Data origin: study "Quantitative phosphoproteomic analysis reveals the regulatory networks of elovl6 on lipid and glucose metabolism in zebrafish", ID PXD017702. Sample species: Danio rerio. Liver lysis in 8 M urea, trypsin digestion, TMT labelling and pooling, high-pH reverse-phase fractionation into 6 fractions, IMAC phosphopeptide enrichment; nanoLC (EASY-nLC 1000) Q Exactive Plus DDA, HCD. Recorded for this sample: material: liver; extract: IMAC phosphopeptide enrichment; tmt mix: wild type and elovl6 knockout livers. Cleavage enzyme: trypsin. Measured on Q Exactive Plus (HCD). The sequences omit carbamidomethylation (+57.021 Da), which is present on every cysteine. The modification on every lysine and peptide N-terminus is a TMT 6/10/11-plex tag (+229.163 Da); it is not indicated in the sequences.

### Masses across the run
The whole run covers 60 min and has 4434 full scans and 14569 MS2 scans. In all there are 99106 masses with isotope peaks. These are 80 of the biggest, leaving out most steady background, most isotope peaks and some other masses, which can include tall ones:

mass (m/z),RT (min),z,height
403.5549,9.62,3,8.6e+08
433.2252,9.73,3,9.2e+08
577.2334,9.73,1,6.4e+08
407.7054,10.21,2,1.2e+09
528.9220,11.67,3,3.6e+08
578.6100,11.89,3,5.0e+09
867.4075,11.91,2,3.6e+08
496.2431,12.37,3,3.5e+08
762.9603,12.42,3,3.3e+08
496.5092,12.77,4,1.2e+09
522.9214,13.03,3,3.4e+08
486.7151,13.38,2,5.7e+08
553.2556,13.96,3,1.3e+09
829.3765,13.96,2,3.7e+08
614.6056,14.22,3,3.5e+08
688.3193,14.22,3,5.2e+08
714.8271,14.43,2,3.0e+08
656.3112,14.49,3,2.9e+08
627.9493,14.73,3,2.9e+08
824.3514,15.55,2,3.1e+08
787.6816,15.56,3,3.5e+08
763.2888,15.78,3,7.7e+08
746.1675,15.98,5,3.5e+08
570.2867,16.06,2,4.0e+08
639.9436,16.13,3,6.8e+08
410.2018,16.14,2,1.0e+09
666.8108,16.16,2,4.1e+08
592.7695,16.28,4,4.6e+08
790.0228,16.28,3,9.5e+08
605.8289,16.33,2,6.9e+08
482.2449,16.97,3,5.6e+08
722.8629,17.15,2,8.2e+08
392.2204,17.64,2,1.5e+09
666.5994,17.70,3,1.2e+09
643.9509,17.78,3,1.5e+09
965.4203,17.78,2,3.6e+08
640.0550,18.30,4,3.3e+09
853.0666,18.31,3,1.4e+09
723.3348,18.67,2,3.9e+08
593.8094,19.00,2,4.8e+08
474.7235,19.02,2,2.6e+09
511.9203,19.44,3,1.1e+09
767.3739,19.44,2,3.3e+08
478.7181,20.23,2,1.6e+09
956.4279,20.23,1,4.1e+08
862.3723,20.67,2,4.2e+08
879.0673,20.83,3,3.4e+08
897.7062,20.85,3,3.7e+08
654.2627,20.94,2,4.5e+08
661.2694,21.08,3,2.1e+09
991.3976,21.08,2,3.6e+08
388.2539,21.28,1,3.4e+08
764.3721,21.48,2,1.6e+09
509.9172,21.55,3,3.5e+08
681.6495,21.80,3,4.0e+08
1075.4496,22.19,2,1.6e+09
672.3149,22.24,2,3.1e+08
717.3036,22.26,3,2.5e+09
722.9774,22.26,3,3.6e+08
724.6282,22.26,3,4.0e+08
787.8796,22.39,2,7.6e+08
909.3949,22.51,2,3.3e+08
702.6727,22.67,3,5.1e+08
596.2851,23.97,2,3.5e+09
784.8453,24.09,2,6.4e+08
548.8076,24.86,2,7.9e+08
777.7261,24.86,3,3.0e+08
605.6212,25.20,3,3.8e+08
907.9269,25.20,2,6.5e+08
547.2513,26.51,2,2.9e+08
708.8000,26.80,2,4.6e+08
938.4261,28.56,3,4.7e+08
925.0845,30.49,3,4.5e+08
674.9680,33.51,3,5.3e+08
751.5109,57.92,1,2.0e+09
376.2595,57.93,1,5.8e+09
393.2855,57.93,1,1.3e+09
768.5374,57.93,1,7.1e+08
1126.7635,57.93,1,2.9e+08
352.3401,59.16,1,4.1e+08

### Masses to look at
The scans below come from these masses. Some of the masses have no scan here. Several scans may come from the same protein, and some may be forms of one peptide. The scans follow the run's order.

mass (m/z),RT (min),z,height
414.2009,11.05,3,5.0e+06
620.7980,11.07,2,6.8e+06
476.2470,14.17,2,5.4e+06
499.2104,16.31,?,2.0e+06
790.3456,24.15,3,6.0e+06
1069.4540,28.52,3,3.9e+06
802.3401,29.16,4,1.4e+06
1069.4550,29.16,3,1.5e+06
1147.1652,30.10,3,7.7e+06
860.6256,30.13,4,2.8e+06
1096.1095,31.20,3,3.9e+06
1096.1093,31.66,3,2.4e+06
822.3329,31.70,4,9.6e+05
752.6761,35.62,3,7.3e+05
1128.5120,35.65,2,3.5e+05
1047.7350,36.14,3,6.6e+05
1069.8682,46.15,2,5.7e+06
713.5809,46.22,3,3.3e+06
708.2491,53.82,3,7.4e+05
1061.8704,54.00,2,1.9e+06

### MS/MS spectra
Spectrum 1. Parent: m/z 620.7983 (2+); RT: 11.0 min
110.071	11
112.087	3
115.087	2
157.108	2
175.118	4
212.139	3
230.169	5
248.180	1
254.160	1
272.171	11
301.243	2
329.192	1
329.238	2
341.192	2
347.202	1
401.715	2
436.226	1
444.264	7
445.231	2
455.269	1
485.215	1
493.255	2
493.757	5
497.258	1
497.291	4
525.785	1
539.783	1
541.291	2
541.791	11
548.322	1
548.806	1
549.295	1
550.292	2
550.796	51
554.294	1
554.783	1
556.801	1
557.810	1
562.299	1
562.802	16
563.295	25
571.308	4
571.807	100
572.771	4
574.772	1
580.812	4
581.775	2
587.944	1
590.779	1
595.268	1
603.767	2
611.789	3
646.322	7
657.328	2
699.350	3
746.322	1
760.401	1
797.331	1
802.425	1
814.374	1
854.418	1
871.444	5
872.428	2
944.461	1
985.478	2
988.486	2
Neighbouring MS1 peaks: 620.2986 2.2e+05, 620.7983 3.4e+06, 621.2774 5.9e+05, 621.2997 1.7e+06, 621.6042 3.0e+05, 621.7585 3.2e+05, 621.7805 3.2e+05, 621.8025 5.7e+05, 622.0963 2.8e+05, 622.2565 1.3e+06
Suggested sequence: VDSDRS[Phospho]PR
P(correct): 99%
Close rivals: n/a
Fragment matches: imm. R-17 = 112.087, y1-18 = 157.108, y1 = 175.118, cleaved tag = 230.169, y2-18 = 254.160, y2 = 272.171, a1 = 301.243, b1 = 329.238, y3-98 = 341.192, b5^2 = 401.715, b6-98^2 = 436.226, b2 = 444.264, b6^2 = 485.215, y4-98 = 497.291, precursor-98^2 = 571.807, y4 = 595.268, precursor-18^2 = 611.789, b4 = 646.322, y6-98 = 699.350, y6 = 797.331, b5 = 802.425, y7-98 = 814.374, b6-98 = 871.444

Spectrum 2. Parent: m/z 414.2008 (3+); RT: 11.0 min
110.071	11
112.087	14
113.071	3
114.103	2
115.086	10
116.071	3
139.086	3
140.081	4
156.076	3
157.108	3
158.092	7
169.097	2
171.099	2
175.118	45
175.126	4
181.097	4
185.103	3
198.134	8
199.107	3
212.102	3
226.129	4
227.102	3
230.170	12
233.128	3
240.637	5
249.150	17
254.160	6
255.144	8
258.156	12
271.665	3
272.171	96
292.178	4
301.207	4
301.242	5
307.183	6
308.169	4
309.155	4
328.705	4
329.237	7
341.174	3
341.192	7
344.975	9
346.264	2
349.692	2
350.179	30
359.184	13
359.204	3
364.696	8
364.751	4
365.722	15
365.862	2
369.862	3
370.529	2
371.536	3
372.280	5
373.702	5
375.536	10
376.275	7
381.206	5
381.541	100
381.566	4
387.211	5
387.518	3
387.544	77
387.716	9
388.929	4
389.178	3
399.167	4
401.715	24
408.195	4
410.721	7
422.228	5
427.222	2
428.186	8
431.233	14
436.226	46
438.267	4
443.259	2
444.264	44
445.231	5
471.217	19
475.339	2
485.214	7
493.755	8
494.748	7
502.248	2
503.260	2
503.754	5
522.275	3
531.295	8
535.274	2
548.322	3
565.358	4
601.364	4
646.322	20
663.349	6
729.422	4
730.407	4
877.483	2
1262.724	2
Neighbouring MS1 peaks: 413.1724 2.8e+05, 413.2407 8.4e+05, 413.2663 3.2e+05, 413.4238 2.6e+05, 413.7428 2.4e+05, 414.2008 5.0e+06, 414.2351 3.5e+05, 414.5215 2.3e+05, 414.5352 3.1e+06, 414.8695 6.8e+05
The same neutral mass as scan 1, at another charge and at about the same time. The peaks in common include that scan's b1, b2, b4, b5^2, b6^2, y1 and y2.
Suggested sequence: VDSDRS[Phospho]PR
P(correct): 99%
Close rivals: n/a
Fragment matches: imm. R-17 = 112.087, y1-18 = 157.108, y1-17 = 158.092, y3-98^2 = 171.099, y1 = 175.118, cleaved tag = 230.170, y4-98^2 = 249.150, y2-18 = 254.160, y2-17 = 255.144, y2 = 272.171, a1 = 301.242, b1 = 329.237, y3-98 = 341.192, y6-98^2 = 350.179, precursor-98^3 = 381.541, y6^2 = 399.167, b5^2 = 401.715, precursor-18^3 = 408.195, b6-98^2 = 436.226, b2 = 444.264, b6^2 = 485.214, b3 = 531.295, b4 = 646.322

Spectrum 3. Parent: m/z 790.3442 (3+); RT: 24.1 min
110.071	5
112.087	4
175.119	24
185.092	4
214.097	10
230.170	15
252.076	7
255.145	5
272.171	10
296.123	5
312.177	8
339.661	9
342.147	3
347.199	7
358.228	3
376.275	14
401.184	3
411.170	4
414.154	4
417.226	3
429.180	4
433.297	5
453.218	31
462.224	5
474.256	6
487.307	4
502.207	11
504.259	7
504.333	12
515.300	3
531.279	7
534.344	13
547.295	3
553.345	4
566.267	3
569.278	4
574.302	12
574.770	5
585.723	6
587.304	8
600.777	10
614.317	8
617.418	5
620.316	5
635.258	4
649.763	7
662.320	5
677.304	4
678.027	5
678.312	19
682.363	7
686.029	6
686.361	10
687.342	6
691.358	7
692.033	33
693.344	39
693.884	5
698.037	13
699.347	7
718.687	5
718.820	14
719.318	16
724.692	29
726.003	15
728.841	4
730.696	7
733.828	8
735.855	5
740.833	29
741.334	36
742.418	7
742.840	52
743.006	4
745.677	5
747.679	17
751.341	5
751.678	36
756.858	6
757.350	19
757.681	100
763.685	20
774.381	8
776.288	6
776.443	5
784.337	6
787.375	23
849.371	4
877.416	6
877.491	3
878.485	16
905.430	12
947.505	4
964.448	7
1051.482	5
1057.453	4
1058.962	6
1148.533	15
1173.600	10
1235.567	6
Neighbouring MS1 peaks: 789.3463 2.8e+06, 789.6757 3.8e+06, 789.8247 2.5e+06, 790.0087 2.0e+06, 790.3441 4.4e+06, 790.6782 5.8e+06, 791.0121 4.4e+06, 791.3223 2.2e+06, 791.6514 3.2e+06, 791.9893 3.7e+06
Suggested sequence: unknown

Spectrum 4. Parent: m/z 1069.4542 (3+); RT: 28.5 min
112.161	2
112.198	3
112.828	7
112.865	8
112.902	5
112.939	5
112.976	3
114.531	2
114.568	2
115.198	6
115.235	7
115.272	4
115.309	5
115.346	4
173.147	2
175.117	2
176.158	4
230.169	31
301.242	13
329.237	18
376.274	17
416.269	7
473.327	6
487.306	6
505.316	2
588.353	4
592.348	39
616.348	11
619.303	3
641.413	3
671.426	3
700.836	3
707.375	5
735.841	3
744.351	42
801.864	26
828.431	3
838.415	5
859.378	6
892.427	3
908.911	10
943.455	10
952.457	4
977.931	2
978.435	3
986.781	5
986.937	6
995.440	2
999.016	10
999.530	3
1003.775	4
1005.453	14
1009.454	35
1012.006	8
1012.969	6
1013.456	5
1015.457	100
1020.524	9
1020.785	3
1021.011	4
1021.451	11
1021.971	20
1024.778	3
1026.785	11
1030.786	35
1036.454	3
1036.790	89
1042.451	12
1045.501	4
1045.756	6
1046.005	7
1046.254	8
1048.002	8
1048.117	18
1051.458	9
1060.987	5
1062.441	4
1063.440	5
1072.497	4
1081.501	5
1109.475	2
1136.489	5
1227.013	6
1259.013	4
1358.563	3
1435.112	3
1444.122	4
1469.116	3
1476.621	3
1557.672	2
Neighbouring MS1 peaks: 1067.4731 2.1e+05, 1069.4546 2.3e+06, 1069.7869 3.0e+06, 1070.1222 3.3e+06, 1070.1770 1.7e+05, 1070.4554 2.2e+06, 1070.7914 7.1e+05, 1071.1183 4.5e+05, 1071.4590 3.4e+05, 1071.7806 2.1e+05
Suggested sequence: VSAEM[Oxidation]EDESS[Phospho]VDDSYRENMDSEK
P(correct): 60%
Close rivals: VSAEM[Oxidation]EDES[Phospho]SVDDSYRENMDSEK 35%
Localization is not certain.
Fragment matches for the first candidate: cleaved tag = 230.169, a1 = 301.242, b1 = 329.237, y1 = 376.274, b2 = 416.269, b3 = 487.306, y2 = 505.316, a4 = 588.353, y3 = 592.348, b4 = 616.348, y8^2 = 619.303, y9^2 = 700.836, y4 = 707.375, y10-17^2 = 735.841, y10^2 = 744.351, y11^2 = 801.864, b6-64 = 828.431, y5 = 838.415, y12^2 = 859.378, b6 = 892.427, y13^2 = 908.911, b7-64 = 943.455, y6 = 952.457, y15-98^2 = 986.937, precursor-98^3 = 1036.790, precursor-64^3 = 1048.117, y16-98^2 = 1051.458, b8-64 = 1072.497, y7 = 1081.501, b8 = 1136.489, b20-98^2 = 1259.013

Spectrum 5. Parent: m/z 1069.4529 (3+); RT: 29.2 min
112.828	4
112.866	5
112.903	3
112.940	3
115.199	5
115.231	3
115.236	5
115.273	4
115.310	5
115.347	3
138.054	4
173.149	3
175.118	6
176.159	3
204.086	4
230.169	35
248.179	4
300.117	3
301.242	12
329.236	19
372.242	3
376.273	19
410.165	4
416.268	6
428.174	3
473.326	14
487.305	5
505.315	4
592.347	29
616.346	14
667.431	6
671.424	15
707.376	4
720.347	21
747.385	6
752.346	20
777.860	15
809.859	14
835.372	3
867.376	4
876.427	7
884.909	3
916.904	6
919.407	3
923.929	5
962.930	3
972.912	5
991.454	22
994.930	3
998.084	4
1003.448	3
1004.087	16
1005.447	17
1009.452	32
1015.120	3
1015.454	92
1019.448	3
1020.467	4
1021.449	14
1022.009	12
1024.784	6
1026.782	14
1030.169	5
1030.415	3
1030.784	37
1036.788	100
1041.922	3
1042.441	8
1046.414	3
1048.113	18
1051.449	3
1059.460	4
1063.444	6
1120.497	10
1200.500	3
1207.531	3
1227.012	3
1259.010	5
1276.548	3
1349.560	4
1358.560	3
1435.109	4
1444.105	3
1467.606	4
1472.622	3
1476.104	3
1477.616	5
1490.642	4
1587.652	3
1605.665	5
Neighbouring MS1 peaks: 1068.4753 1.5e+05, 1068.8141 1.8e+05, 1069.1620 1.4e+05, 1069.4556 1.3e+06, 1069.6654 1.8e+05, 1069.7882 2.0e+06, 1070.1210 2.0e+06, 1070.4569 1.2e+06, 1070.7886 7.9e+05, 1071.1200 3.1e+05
Suggested sequence: VSAEMEDESS[Phospho]VDDSYRENM[Oxidation]DSEK
P(correct): 90%
Close rivals: VSAEMEDES[Phospho]SVDDSYRENM[Oxidation]DSEK 5%
Localization is not certain.
Fragment matches for the first candidate: cleaved tag = 230.169, a1 = 301.242, b1 = 329.236, y1 = 376.273, b2 = 416.268, b3 = 487.305, y2 = 505.315, y3 = 592.347, b4 = 616.346, y4 = 707.376, y10-64^2 = 720.347, b5 = 747.385, y10^2 = 752.346, y11-64^2 = 777.860, y11^2 = 809.859, y12-64^2 = 835.372, y12^2 = 867.376, b6 = 876.427, y13-64^2 = 884.909, y13^2 = 916.904, b7 = 991.454, y15-98^2 = 994.930, precursor-98^3 = 1036.788, b16-18^2 = 1046.414, precursor-64^3 = 1048.113, y16-98^2 = 1059.460, precursor-18^3 = 1063.444, b8 = 1120.497, b9 = 1207.531, b20-98^2 = 1259.010, b10-98 = 1276.548, b12-98 = 1490.642, b13-98 = 1605.665

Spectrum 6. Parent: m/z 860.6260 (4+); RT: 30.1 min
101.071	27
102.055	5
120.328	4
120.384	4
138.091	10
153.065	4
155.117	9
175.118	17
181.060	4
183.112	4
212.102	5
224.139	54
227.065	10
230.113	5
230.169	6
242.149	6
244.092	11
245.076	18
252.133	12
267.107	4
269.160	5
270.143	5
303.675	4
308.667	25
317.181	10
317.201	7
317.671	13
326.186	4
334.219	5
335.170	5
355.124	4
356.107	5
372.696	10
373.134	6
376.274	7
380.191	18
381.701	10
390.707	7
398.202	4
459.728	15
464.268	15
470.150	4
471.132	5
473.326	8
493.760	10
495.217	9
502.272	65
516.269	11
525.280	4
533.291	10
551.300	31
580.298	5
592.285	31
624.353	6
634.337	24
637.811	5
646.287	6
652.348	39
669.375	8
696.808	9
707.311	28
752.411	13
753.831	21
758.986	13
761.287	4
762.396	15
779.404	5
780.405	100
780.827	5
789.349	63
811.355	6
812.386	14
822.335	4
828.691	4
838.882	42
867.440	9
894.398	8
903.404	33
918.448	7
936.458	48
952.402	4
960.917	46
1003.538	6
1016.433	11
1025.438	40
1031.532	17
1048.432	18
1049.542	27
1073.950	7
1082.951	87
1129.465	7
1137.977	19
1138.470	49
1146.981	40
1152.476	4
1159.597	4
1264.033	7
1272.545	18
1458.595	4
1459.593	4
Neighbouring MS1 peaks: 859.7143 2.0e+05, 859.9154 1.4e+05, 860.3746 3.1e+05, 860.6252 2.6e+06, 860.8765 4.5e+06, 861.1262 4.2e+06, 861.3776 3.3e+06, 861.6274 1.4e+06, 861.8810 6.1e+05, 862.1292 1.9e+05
Suggested sequence: SFSTQSS[Phospho]IQDEDEVANTSRPEDDCTGVR
P(correct): 95%
Close rivals: SFSTQS[Phospho]SIQDEDEVANTSRPEDDCTGVR 5%
Localization is not certain.
Fragment matches for the first candidate: imm. Q = 101.071, imm. E = 102.055, y1 = 175.118, internal TQ-18 = 212.102, internal DE-18 = 227.065, internal TQ = 230.113, cleaved tag = 230.169, internal IQ = 242.149, internal QD = 244.092, internal DE = 245.076, b1 = 317.201, internal QDE-18 = 355.124, internal QDE = 373.134, b2 = 464.268, b3-18 = 533.291, b3 = 551.300, y5 = 592.285, a4 = 624.353, b4-18 = 634.337, y11^2 = 646.287, b4 = 652.348, y12^2 = 696.808, y6 = 707.311, a5 = 752.411, y13^2 = 753.831, b5-18 = 762.396, b5 = 780.405, y14^2 = 789.349, y7 = 822.335, y15^2 = 838.882, b6 = 867.440, y16-18^2 = 894.398, y16^2 = 903.404, b7-98 = 936.458, y17-17^2 = 952.402, y17^2 = 960.917, b7-18 = 1016.433, y18^2 = 1025.438, y9 = 1048.432, b8-98 = 1049.542, y19-18^2 = 1073.950, y19^2 = 1082.951, y20-18^2 = 1137.977, y20-17^2 = 1138.470, y20^2 = 1146.981

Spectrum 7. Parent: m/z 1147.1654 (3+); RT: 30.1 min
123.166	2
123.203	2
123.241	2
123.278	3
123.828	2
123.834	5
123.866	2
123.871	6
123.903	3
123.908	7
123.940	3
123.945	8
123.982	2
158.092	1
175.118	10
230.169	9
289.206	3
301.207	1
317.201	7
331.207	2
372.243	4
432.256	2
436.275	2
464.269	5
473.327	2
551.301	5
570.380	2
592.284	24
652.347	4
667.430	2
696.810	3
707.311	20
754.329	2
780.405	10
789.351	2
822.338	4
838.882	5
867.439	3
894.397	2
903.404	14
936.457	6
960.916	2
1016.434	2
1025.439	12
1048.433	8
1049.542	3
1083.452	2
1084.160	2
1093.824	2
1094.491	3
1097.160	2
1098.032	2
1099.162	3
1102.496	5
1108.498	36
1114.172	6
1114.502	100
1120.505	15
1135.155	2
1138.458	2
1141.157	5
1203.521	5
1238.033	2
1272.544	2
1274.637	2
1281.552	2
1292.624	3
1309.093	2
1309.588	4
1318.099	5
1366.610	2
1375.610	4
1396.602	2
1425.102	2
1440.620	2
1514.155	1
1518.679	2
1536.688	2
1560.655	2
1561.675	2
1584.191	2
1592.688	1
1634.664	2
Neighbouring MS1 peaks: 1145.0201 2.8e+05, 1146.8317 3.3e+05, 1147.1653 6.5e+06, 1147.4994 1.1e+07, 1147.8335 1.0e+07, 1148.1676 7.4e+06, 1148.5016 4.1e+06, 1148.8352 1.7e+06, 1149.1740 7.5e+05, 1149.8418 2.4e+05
Same neutral mass as scan 6, at another charge and at about the same time. Recurring here: scan 6's y7, y9, y12^2, y14^2, y15^2, y16^2, y17^2 and y18^2.
Suggested sequence: SFSTQSS[Phospho]IQDEDEVANTSRPEDDCTGVR
P(correct): 98%
Close rivals: n/a
Fragment matches: y1-17 = 158.092, y1 = 175.118, cleaved tag = 230.169, a1 = 289.206, b1 = 317.201, y3 = 331.207, y4 = 432.256, a2 = 436.275, b2 = 464.269, b3 = 551.301, y5 = 592.284, b4 = 652.347, y12^2 = 696.810, y6 = 707.311, b5 = 780.405, y14^2 = 789.351, y7 = 822.338, y15^2 = 838.882, b6 = 867.439, y16-18^2 = 894.397, y16^2 = 903.404, b7-98 = 936.457, y17^2 = 960.916, y18^2 = 1025.439, y9 = 1048.433, b8-98 = 1049.542, precursor-98^3 = 1114.502, y20-17^2 = 1138.458, precursor-18^3 = 1141.157, y21^2 = 1203.521, y22-98^2 = 1238.033, y23-98^2 = 1281.552, b10-98 = 1292.624, b22-98^2 = 1318.099, b12-98 = 1536.688, y14-17 = 1560.655, b27-98^2 = 1584.191, b12 = 1634.664

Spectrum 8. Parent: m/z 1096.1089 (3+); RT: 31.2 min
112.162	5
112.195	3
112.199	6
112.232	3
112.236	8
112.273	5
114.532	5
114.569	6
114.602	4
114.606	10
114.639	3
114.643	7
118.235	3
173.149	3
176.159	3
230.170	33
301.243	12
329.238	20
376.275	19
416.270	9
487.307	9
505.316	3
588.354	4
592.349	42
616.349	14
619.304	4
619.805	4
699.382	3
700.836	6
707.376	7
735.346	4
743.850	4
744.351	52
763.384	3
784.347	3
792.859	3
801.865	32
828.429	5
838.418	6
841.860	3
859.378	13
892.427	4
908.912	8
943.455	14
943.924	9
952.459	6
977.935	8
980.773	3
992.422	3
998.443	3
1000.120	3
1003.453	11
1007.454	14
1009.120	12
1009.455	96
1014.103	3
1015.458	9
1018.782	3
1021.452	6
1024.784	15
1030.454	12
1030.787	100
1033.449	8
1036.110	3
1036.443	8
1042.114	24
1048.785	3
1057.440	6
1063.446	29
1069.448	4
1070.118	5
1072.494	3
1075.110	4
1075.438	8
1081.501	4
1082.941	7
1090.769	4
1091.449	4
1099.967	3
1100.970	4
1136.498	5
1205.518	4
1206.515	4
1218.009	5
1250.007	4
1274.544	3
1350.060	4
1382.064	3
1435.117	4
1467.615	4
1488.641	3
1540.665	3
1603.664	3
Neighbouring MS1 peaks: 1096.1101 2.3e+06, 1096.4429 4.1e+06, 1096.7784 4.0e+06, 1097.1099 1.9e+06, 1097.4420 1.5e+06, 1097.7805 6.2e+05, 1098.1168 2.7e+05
Relative to scan 5, the neutral mass is about 79.97 Da heavier. Shared peaks include scan 5's b1, b2, b3, b4, y1, y2, y3 and y4.
Suggested sequence: VSAEM[Oxidation]EDES[Phospho]S[Phospho]VDDSYRENMDSEK
P(correct): 65%
Close rivals: VSAEM[Oxidation]EDES[Phospho]SVDDS[Phospho]YRENMDSEK 20%; VSAEM[Oxidation]EDESS[Phospho]VDDS[Phospho]YRENMDSEK 10%
Localization is not certain.
Fragment matches for the first candidate: cleaved tag = 230.170, a1 = 301.243, b1 = 329.238, y1 = 376.275, b2 = 416.270, b3 = 487.307, y2 = 505.316, a4 = 588.354, y3 = 592.349, b4 = 616.349, y8^2 = 619.304, y8^2+i = 619.805, b5-64 = 699.382, y9^2 = 700.836, y4 = 707.376, y10-18^2 = 735.346, y10^2 = 744.351, b5 = 763.384, y11-18^2 = 792.859, y11^2 = 801.865, b6-64 = 828.429, y5 = 838.418, y12^2 = 859.378, b6 = 892.427, y13^2 = 908.912, b7-64 = 943.455, y6 = 952.459, b7 = 1007.454, precursor-98^3 = 1063.446, b8-64 = 1072.494, y7 = 1081.501, y16-98^2 = 1091.449, b8 = 1136.498, b9-98 = 1205.518, b9-98+i = 1206.515

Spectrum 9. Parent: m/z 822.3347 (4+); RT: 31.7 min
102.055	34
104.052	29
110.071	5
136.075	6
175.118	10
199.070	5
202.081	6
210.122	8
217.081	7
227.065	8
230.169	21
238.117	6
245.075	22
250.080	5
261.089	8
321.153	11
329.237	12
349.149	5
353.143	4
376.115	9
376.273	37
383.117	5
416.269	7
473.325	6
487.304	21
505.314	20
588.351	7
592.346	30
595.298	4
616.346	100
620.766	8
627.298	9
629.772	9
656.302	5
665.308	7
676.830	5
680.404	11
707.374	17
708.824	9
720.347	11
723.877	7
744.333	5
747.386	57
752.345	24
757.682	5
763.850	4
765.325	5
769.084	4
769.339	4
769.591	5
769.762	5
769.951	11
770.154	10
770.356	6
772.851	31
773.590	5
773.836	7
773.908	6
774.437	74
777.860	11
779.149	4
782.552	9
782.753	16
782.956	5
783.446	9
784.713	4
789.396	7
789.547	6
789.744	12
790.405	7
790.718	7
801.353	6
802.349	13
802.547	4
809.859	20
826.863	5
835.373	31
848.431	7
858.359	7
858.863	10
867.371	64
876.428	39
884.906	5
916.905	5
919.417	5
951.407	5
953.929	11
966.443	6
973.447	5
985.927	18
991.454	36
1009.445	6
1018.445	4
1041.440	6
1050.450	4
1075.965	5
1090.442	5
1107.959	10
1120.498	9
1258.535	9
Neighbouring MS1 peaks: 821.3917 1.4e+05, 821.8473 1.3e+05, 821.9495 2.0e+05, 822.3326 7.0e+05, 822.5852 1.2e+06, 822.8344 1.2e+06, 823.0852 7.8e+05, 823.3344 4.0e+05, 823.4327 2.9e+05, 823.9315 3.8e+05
Compared with scan 5, the neutral mass is about 79.97 Da heavier. Recurring here: that scan's y1, y2, y3, y4, y10^2, y11^2, y12^2 and y13^2.
Suggested sequence: VSAEMEDES[Phospho]S[Phospho]VDDSYRENM[Oxidation]DSEK
P(correct): 99%
Close rivals: n/a
Fragment matches: imm. E = 102.055, imm. M = 104.052, imm. Y = 136.075, internal SE-18 = 199.070, internal SE = 217.081, internal ED-18 = 227.065, cleaved tag = 230.169, internal ED = 245.075, internal EM = 261.089, b1 = 329.237, internal MED = 376.115, y1 = 376.273, b2 = 416.269, b3 = 487.304, y2 = 505.314, a4 = 588.351, y3 = 592.346, y8-64^2 = 595.298, b4 = 616.346, y8^2 = 627.298, y9-64^2 = 676.830, y4 = 707.374, y9^2 = 708.824, y10-64^2 = 720.347, b5 = 747.386, y10^2 = 752.345, y11-64^2 = 777.860, y5-64 = 790.405, y11-17^2 = 801.353, y11^2 = 809.859, y12-64^2 = 835.373, a6 = 848.431, y12-18^2 = 858.359, y12-17^2 = 858.863, y12^2 = 867.371, b6 = 876.428, y13-64^2 = 884.906, y13^2 = 916.905, b7-18 = 973.447, b7 = 991.454, b8 = 1120.498

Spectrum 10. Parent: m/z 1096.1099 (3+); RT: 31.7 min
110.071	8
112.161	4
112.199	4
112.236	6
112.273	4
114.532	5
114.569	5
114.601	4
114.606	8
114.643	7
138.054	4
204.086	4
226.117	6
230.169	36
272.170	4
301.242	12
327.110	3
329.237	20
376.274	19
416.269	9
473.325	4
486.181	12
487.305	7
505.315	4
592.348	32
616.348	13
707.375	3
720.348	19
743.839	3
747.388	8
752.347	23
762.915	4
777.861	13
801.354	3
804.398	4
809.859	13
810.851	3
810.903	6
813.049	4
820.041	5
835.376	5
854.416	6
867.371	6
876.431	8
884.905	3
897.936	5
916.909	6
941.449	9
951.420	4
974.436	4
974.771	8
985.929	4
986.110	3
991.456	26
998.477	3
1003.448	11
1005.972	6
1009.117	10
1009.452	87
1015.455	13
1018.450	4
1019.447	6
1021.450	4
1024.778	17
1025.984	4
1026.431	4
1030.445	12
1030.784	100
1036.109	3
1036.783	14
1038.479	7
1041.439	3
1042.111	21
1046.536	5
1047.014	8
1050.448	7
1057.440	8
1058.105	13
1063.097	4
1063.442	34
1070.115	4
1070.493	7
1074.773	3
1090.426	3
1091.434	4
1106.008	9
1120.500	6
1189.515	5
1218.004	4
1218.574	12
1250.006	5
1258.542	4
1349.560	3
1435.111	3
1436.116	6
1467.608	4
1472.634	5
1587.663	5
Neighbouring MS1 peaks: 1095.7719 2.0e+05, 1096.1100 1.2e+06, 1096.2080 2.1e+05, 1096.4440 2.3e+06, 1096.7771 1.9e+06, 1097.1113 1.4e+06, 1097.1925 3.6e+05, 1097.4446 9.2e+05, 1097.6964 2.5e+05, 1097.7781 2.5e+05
Same neutral mass as scan 9, in a different charge state and at about the same time. Shared peaks include that scan's y1, y2, y3, y4, y10^2, y11^2, y12^2 and y13^2.
Suggested sequence: VSAEMEDES[Phospho]S[Phospho]VDDSYRENM[Oxidation]DSEK
P(correct): 99%
Close rivals: n/a
Fragment matches: cleaved tag = 230.169, a1 = 301.242, b1 = 329.237, y1 = 376.274, b2 = 416.269, b3 = 487.305, y2 = 505.315, y3 = 592.348, b4 = 616.348, y4 = 707.375, y10-64^2 = 720.348, y10-17^2 = 743.839, b5 = 747.388, y10^2 = 752.347, y11-64^2 = 777.861, y11-17^2 = 801.354, y11^2 = 809.859, y12-64^2 = 835.376, y5 = 854.416, y12^2 = 867.371, b6 = 876.431, y13-64^2 = 884.905, y13^2 = 916.909, y6-17 = 951.420, b7 = 991.456, precursor-98^3 = 1063.442, precursor-64^3 = 1074.773, precursor-17^3 = 1090.426, b8 = 1120.500, b9-98 = 1189.515

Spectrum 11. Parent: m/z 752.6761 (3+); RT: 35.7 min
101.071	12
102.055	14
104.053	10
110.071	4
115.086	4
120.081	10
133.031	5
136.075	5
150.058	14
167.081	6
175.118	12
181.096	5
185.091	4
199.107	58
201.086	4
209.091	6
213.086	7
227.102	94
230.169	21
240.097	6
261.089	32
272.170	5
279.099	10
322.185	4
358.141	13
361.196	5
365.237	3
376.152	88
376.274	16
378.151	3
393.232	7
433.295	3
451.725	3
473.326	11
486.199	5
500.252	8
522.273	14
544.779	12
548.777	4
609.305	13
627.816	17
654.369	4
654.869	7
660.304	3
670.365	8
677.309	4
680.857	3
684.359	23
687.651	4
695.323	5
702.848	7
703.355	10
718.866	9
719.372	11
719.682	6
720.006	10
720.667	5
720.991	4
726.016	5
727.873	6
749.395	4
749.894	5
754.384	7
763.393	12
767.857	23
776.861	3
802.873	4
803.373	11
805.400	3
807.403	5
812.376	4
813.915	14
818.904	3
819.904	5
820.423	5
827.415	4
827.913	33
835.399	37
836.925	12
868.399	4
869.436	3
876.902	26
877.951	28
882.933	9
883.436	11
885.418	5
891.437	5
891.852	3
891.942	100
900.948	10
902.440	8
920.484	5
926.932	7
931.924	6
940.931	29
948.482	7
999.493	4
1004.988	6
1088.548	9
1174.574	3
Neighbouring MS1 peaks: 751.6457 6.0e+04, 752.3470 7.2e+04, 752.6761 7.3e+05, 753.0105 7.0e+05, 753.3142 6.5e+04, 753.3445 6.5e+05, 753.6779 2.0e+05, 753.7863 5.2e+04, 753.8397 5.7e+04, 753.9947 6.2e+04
Suggested sequence: YESPEPRPS[Phospho]LSAEQPEM
P(correct): 98%
Close rivals: n/a
Fragment matches: imm. Q = 101.071, imm. E = 102.055, imm. M = 104.053, imm. Y = 136.075, y1 = 150.058, internal SP-18 = 167.081, internal SP = 185.091, internal PE-28 = 199.107, internal AE = 201.086, internal PE-18 = 209.091, internal PE = 227.102, cleaved tag = 230.169, y2-18 = 261.089, y2 = 279.099, y3-18 = 358.141, a1 = 365.237, y3 = 376.152, b1 = 393.232, y4-18 = 486.199, b2 = 522.273, b7^2 = 544.779, b3 = 609.305, b9-98^2 = 627.816, b10-98^2 = 684.359, precursor-98^3 = 720.006, b11-98^2 = 727.873, b12-98^2 = 763.393, b11-18^2 = 767.857, b11^2 = 776.861, b12-18^2 = 803.373, a5 = 807.403, b12^2 = 812.376, b13-98^2 = 827.913, b5 = 835.399, b13^2 = 876.902, b14-98^2 = 891.942, b14-18^2 = 931.924, b14^2 = 940.931, b16-98^2 = 1004.988, b7 = 1088.548

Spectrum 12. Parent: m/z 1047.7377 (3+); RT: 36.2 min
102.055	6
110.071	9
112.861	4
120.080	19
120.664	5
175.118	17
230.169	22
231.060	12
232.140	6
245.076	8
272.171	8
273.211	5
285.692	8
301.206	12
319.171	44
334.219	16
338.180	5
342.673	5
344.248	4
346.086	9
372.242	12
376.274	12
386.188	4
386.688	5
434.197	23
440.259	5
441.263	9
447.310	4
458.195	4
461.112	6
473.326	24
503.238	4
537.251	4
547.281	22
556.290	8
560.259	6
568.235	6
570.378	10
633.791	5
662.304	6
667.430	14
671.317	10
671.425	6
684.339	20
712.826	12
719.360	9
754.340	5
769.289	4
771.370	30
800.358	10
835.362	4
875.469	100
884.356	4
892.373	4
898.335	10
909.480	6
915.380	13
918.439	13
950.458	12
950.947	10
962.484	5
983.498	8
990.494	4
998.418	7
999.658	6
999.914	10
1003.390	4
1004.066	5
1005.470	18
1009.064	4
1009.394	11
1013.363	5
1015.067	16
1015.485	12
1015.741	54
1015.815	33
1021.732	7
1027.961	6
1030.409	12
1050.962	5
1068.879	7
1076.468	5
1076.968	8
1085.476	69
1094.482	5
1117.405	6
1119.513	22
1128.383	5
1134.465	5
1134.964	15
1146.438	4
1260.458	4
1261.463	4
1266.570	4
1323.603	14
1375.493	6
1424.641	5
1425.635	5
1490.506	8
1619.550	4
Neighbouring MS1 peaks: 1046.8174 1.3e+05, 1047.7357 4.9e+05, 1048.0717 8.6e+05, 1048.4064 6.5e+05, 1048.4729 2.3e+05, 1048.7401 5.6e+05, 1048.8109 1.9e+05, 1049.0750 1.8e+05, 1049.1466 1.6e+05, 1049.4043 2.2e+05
Suggested sequence: AAS[Phospho]DDEDDDDDDETGFNSFSHLDSGR
P(correct): 99%
Close rivals: n/a
Fragment matches: imm. E = 102.055, imm. H = 110.071, imm. F = 120.080, y1 = 175.118, cleaved tag = 230.169, internal DD = 231.060, y2 = 232.140, internal DE = 245.076, a1 = 273.211, b1 = 301.206, y3 = 319.171, internal SHL = 338.180, y6^2 = 342.673, a2 = 344.248, internal DDD = 346.086, b2 = 372.242, y7^2 = 386.188, y4 = 434.197, b3-98 = 441.263, internal DDDD = 461.112, y9^2 = 503.238, y5 = 547.281, b4-98 = 556.290, y10^2 = 560.259, y11^2 = 633.791, y12^2 = 662.304, b5-98 = 671.317, y6 = 684.339, y13^2 = 712.826, y7-17 = 754.340, b5 = 769.289, y7 = 771.370, b6-98 = 800.358, y16^2 = 892.373, b6 = 898.335, b7-98 = 915.380, y8 = 918.439, y9 = 1005.470, b7 = 1013.363, precursor-98^3 = 1015.067, b8-98 = 1030.409, y10 = 1119.513, b8 = 1128.383, b10-98 = 1260.458, b10-98+i = 1261.463, y11 = 1266.570, y12 = 1323.603, b11-98 = 1375.493, y13 = 1424.641, y13+i = 1425.635, b12-98 = 1490.506, b13-98 = 1619.550

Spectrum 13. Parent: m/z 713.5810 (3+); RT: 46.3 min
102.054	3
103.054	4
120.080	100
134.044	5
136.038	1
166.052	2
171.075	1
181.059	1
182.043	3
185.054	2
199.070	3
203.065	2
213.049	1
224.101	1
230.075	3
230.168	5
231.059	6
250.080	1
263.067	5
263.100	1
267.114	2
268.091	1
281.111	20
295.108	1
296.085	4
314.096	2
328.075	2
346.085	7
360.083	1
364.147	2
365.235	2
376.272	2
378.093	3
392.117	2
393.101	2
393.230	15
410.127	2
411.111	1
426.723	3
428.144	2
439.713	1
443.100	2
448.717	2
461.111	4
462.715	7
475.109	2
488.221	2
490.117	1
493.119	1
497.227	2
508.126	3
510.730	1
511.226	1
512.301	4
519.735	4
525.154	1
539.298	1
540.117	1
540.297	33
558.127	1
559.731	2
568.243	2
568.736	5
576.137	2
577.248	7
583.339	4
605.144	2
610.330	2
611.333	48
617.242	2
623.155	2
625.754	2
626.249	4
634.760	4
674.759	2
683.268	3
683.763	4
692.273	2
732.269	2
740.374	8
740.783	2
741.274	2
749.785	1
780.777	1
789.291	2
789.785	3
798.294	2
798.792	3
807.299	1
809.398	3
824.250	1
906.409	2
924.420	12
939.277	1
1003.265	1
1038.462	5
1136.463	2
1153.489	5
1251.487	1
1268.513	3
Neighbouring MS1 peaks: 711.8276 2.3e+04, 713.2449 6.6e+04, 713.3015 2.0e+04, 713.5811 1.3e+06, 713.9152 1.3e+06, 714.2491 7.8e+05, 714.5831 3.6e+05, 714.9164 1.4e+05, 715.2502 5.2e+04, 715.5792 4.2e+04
Suggested sequence: YFAES[Phospho]DNDDDDDM[Oxidation]FD
P(correct): 99%
Close rivals: n/a
Fragment matches: imm. E = 102.054, imm. F = 120.080, y1 = 134.044, internal DD-28 = 203.065, internal DN = 230.075, cleaved tag = 230.168, internal DD = 231.059, internal DM[Oxidation] = 263.067, y2-18 = 263.100, internal M[Oxidation]F-28 = 267.114, y2 = 281.111, internal M[Oxidation]F = 295.108, internal DDD = 346.085, y3-64 = 364.147, a1 = 365.235, internal DDM[Oxidation] = 378.093, b1 = 393.230, y3 = 428.144, internal DDDD = 461.111, internal DDDM[Oxidation] = 493.119, a2 = 512.301, b2 = 540.297, a3 = 583.339, b3 = 611.333, b4 = 740.374, b5-98 = 809.398, y7-64 = 824.250, b6-98 = 924.420, y8-64 = 939.277, y8 = 1003.265, b7-98 = 1038.462, b8-98 = 1153.489, b9-98 = 1268.513

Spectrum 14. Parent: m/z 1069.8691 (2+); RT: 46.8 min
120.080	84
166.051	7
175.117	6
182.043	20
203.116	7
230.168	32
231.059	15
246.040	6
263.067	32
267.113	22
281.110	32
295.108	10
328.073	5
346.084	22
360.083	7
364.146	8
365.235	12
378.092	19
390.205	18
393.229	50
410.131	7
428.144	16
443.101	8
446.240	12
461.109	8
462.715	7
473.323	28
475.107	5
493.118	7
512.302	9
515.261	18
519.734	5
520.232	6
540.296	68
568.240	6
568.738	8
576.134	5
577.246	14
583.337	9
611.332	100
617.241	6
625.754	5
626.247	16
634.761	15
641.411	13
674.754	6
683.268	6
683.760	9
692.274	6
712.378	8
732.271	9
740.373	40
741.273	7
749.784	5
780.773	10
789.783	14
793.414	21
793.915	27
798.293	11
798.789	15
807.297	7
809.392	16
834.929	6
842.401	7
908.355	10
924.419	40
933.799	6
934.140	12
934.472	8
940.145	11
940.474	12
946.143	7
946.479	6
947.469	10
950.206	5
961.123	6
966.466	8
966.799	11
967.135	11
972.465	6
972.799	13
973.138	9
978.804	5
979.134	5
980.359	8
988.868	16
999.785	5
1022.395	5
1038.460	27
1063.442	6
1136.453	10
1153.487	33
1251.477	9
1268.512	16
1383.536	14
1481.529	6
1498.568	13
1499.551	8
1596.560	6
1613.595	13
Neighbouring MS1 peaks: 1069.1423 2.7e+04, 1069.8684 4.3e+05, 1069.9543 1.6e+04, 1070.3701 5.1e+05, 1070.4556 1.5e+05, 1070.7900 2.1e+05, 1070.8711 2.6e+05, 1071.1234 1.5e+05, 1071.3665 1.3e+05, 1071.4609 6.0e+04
The same neutral mass as scan 13, in a different charge state and at about the same time. Shared peaks include that scan's b1, b2, b3, b4, y2 and y3.
Suggested sequence: YFAES[Phospho]DNDDDDDM[Oxidation]FD
P(correct): 99%
Close rivals: n/a
Fragment matches: imm. F = 120.080, cleaved tag = 230.168, internal DD = 231.059, internal DM[Oxidation] = 263.067, internal M[Oxidation]F-28 = 267.113, y2 = 281.110, internal M[Oxidation]F = 295.108, internal DDD = 346.084, y3-64 = 364.146, a1 = 365.235, internal DDM[Oxidation] = 378.092, b1 = 393.229, y3-18 = 410.131, y3 = 428.144, internal DDDD = 461.109, internal DDDM[Oxidation] = 493.118, a2 = 512.302, b2 = 540.296, a3 = 583.337, b3 = 611.332, a4 = 712.378, b4 = 740.373, b5-98 = 809.392, b6-98 = 924.419, b6 = 1022.395, b7-98 = 1038.460, b8-98 = 1153.487, b9-98 = 1268.512, b10-98 = 1383.536, b11-98 = 1498.568, b12-98 = 1613.595

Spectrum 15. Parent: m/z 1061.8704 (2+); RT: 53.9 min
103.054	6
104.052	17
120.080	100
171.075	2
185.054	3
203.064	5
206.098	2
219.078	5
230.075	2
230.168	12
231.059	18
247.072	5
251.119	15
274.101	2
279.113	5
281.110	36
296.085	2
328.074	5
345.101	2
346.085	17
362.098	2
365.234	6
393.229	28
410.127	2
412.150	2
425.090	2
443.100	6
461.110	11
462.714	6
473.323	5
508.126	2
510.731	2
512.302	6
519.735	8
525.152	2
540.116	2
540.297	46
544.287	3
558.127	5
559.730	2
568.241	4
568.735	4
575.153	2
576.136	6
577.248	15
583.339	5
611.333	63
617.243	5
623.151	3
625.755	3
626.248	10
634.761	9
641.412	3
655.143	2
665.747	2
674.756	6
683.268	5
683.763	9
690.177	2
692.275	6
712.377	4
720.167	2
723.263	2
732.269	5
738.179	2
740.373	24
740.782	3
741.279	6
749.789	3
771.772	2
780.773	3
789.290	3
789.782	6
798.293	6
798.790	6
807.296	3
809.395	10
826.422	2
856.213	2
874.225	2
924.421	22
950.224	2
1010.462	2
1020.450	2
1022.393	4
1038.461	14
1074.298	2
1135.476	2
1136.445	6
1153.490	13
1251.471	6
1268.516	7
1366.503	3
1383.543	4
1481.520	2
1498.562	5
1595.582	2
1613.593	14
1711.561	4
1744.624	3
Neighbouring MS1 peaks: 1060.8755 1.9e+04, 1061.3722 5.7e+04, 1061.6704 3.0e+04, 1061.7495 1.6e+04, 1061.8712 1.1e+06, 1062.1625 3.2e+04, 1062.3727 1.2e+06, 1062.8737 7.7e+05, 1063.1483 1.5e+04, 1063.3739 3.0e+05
Relative to scan 13, the neutral mass is about 15.99 Da lighter. Recurring here: scan 13's b1, b2, b3, b4 and y2. Shifted by that mass: scan 13's y3 to 412.150.
Suggested sequence: YFAES[Phospho]DNDDDDDMFD
P(correct): 99%
Close rivals: n/a
Fragment matches: imm. M = 104.052, imm. F = 120.080, internal DD-28 = 203.064, internal DM-28 = 219.078, internal DN = 230.075, cleaved tag = 230.168, internal DD = 231.059, internal DM = 247.072, internal MF-28 = 251.119, internal MF = 279.113, y2 = 281.110, internal DND = 345.101, internal DDD = 346.085, internal DDM = 362.098, a1 = 365.234, b1 = 393.229, y3 = 412.150, internal DDDD = 461.110, a2 = 512.302, b2 = 540.297, a3 = 583.339, b3 = 611.333, a4 = 712.377, b4 = 740.373, b5-98 = 809.395, b6-98 = 924.421, b6 = 1022.393, b7-98 = 1038.461, b7 = 1136.445, b8-98 = 1153.490, b8 = 1251.471, b9-98 = 1268.516, b9 = 1366.503, b10-98 = 1383.543, b10 = 1481.520, b11-98 = 1498.562, b12-98 = 1613.593, b12 = 1711.561, b13-98 = 1744.624

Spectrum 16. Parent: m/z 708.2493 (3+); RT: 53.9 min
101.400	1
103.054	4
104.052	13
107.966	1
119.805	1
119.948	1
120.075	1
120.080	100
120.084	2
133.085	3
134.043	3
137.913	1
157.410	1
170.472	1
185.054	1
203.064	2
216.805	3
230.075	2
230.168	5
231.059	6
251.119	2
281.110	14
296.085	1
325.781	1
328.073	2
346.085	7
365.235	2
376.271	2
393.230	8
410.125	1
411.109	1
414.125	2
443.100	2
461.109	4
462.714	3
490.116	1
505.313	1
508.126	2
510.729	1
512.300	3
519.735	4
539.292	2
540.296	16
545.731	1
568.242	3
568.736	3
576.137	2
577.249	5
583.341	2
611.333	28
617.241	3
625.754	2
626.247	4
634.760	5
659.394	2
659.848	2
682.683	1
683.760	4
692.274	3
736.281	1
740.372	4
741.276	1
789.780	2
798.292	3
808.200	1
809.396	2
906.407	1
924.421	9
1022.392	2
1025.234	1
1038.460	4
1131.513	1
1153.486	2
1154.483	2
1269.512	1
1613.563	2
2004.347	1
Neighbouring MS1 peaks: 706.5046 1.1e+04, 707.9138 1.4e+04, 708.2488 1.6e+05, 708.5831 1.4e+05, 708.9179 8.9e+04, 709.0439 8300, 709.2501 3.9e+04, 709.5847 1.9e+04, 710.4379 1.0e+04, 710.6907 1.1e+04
The same neutral mass as scan 15, in a different charge state and at about the same time. Recurring here: scan 15's b1, b2, b3, b4, b6 and y2.
Suggested sequence: YFAES[Phospho]DNDDDDDMFD
P(correct): 99%
Close rivals: n/a
Fragment matches: imm. M = 104.052, imm. F = 120.080, y1 = 134.043, internal DD-28 = 203.064, internal DN = 230.075, cleaved tag = 230.168, internal DD = 231.059, y2 = 281.110, internal DDD = 346.085, a1 = 365.235, b1 = 393.230, internal DDDD = 461.109, a2 = 512.300, b2 = 540.296, a3 = 583.341, b3 = 611.333, b4 = 740.372, b5-98 = 809.396, b6-98 = 924.421, b6 = 1022.392, b7-98 = 1038.460, b8-98 = 1153.486, b8-98+i = 1154.483

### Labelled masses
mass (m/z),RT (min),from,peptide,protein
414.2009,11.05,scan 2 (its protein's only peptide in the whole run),VDSDRS[Phospho]PR,lmf2b (rests on one peptide)
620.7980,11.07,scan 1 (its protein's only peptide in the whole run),VDSDRS[Phospho]PR,lmf2b (rests on one peptide)
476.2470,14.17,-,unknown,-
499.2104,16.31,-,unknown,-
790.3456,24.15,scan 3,unknown,-
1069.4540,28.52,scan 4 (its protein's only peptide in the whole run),VSAEM[Oxidation]EDESS[Phospho]VDDSYRENMDSEK (site uncertain),slc38a4 (rests on one peptide)
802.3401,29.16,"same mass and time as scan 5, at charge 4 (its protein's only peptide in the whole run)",VSAEMEDESS[Phospho]VDDSYRENM[Oxidation]DSEK (site uncertain),slc38a4 (rests on one peptide)
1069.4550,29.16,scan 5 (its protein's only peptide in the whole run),VSAEMEDESS[Phospho]VDDSYRENM[Oxidation]DSEK (site uncertain),slc38a4 (rests on one peptide)
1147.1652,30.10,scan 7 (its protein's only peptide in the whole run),SFSTQSS[Phospho]IQDEDEVANTSRPEDDCTGVR,clec16a (rests on one peptide)
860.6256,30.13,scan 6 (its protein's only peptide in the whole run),SFSTQSS[Phospho]IQDEDEVANTSRPEDDCTGVR (site uncertain),clec16a (rests on one peptide)
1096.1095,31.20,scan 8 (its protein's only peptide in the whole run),VSAEM[Oxidation]EDES[Phospho]S[Phospho]VDDSYRENMDSEK (site uncertain),slc38a4 (rests on one peptide)
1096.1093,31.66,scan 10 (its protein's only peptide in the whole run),VSAEMEDES[Phospho]S[Phospho]VDDSYRENM[Oxidation]DSEK,slc38a4 (rests on one peptide)
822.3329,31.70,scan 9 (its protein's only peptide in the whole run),VSAEMEDES[Phospho]S[Phospho]VDDSYRENM[Oxidation]DSEK,slc38a4 (rests on one peptide)
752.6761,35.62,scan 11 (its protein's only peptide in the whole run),YESPEPRPS[Phospho]LSAEQPEM,vps26a (rests on one peptide)
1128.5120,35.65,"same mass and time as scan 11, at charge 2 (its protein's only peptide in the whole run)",YESPEPRPS[Phospho]LSAEQPEM,vps26a (rests on one peptide)
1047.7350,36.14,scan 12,AAS[Phospho]DDEDDDDDDETGFNSFSHLDSGR,top2b
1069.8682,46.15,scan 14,YFAES[Phospho]DNDDDDDM[Oxidation]FD,top2b
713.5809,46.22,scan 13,YFAES[Phospho]DNDDDDDM[Oxidation]FD,top2b
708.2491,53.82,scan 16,YFAES[Phospho]DNDDDDDMFD,top2b
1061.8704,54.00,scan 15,YFAES[Phospho]DNDDDDDMFD,top2b

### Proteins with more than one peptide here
- Scans 12, 13, 14, 15 and 16: 2 peptides of DNA topoisomerase 2 (top2b, Q1LUT2). These scans cover residues 1567-1592 and 1604-1618 of its 1618 residues.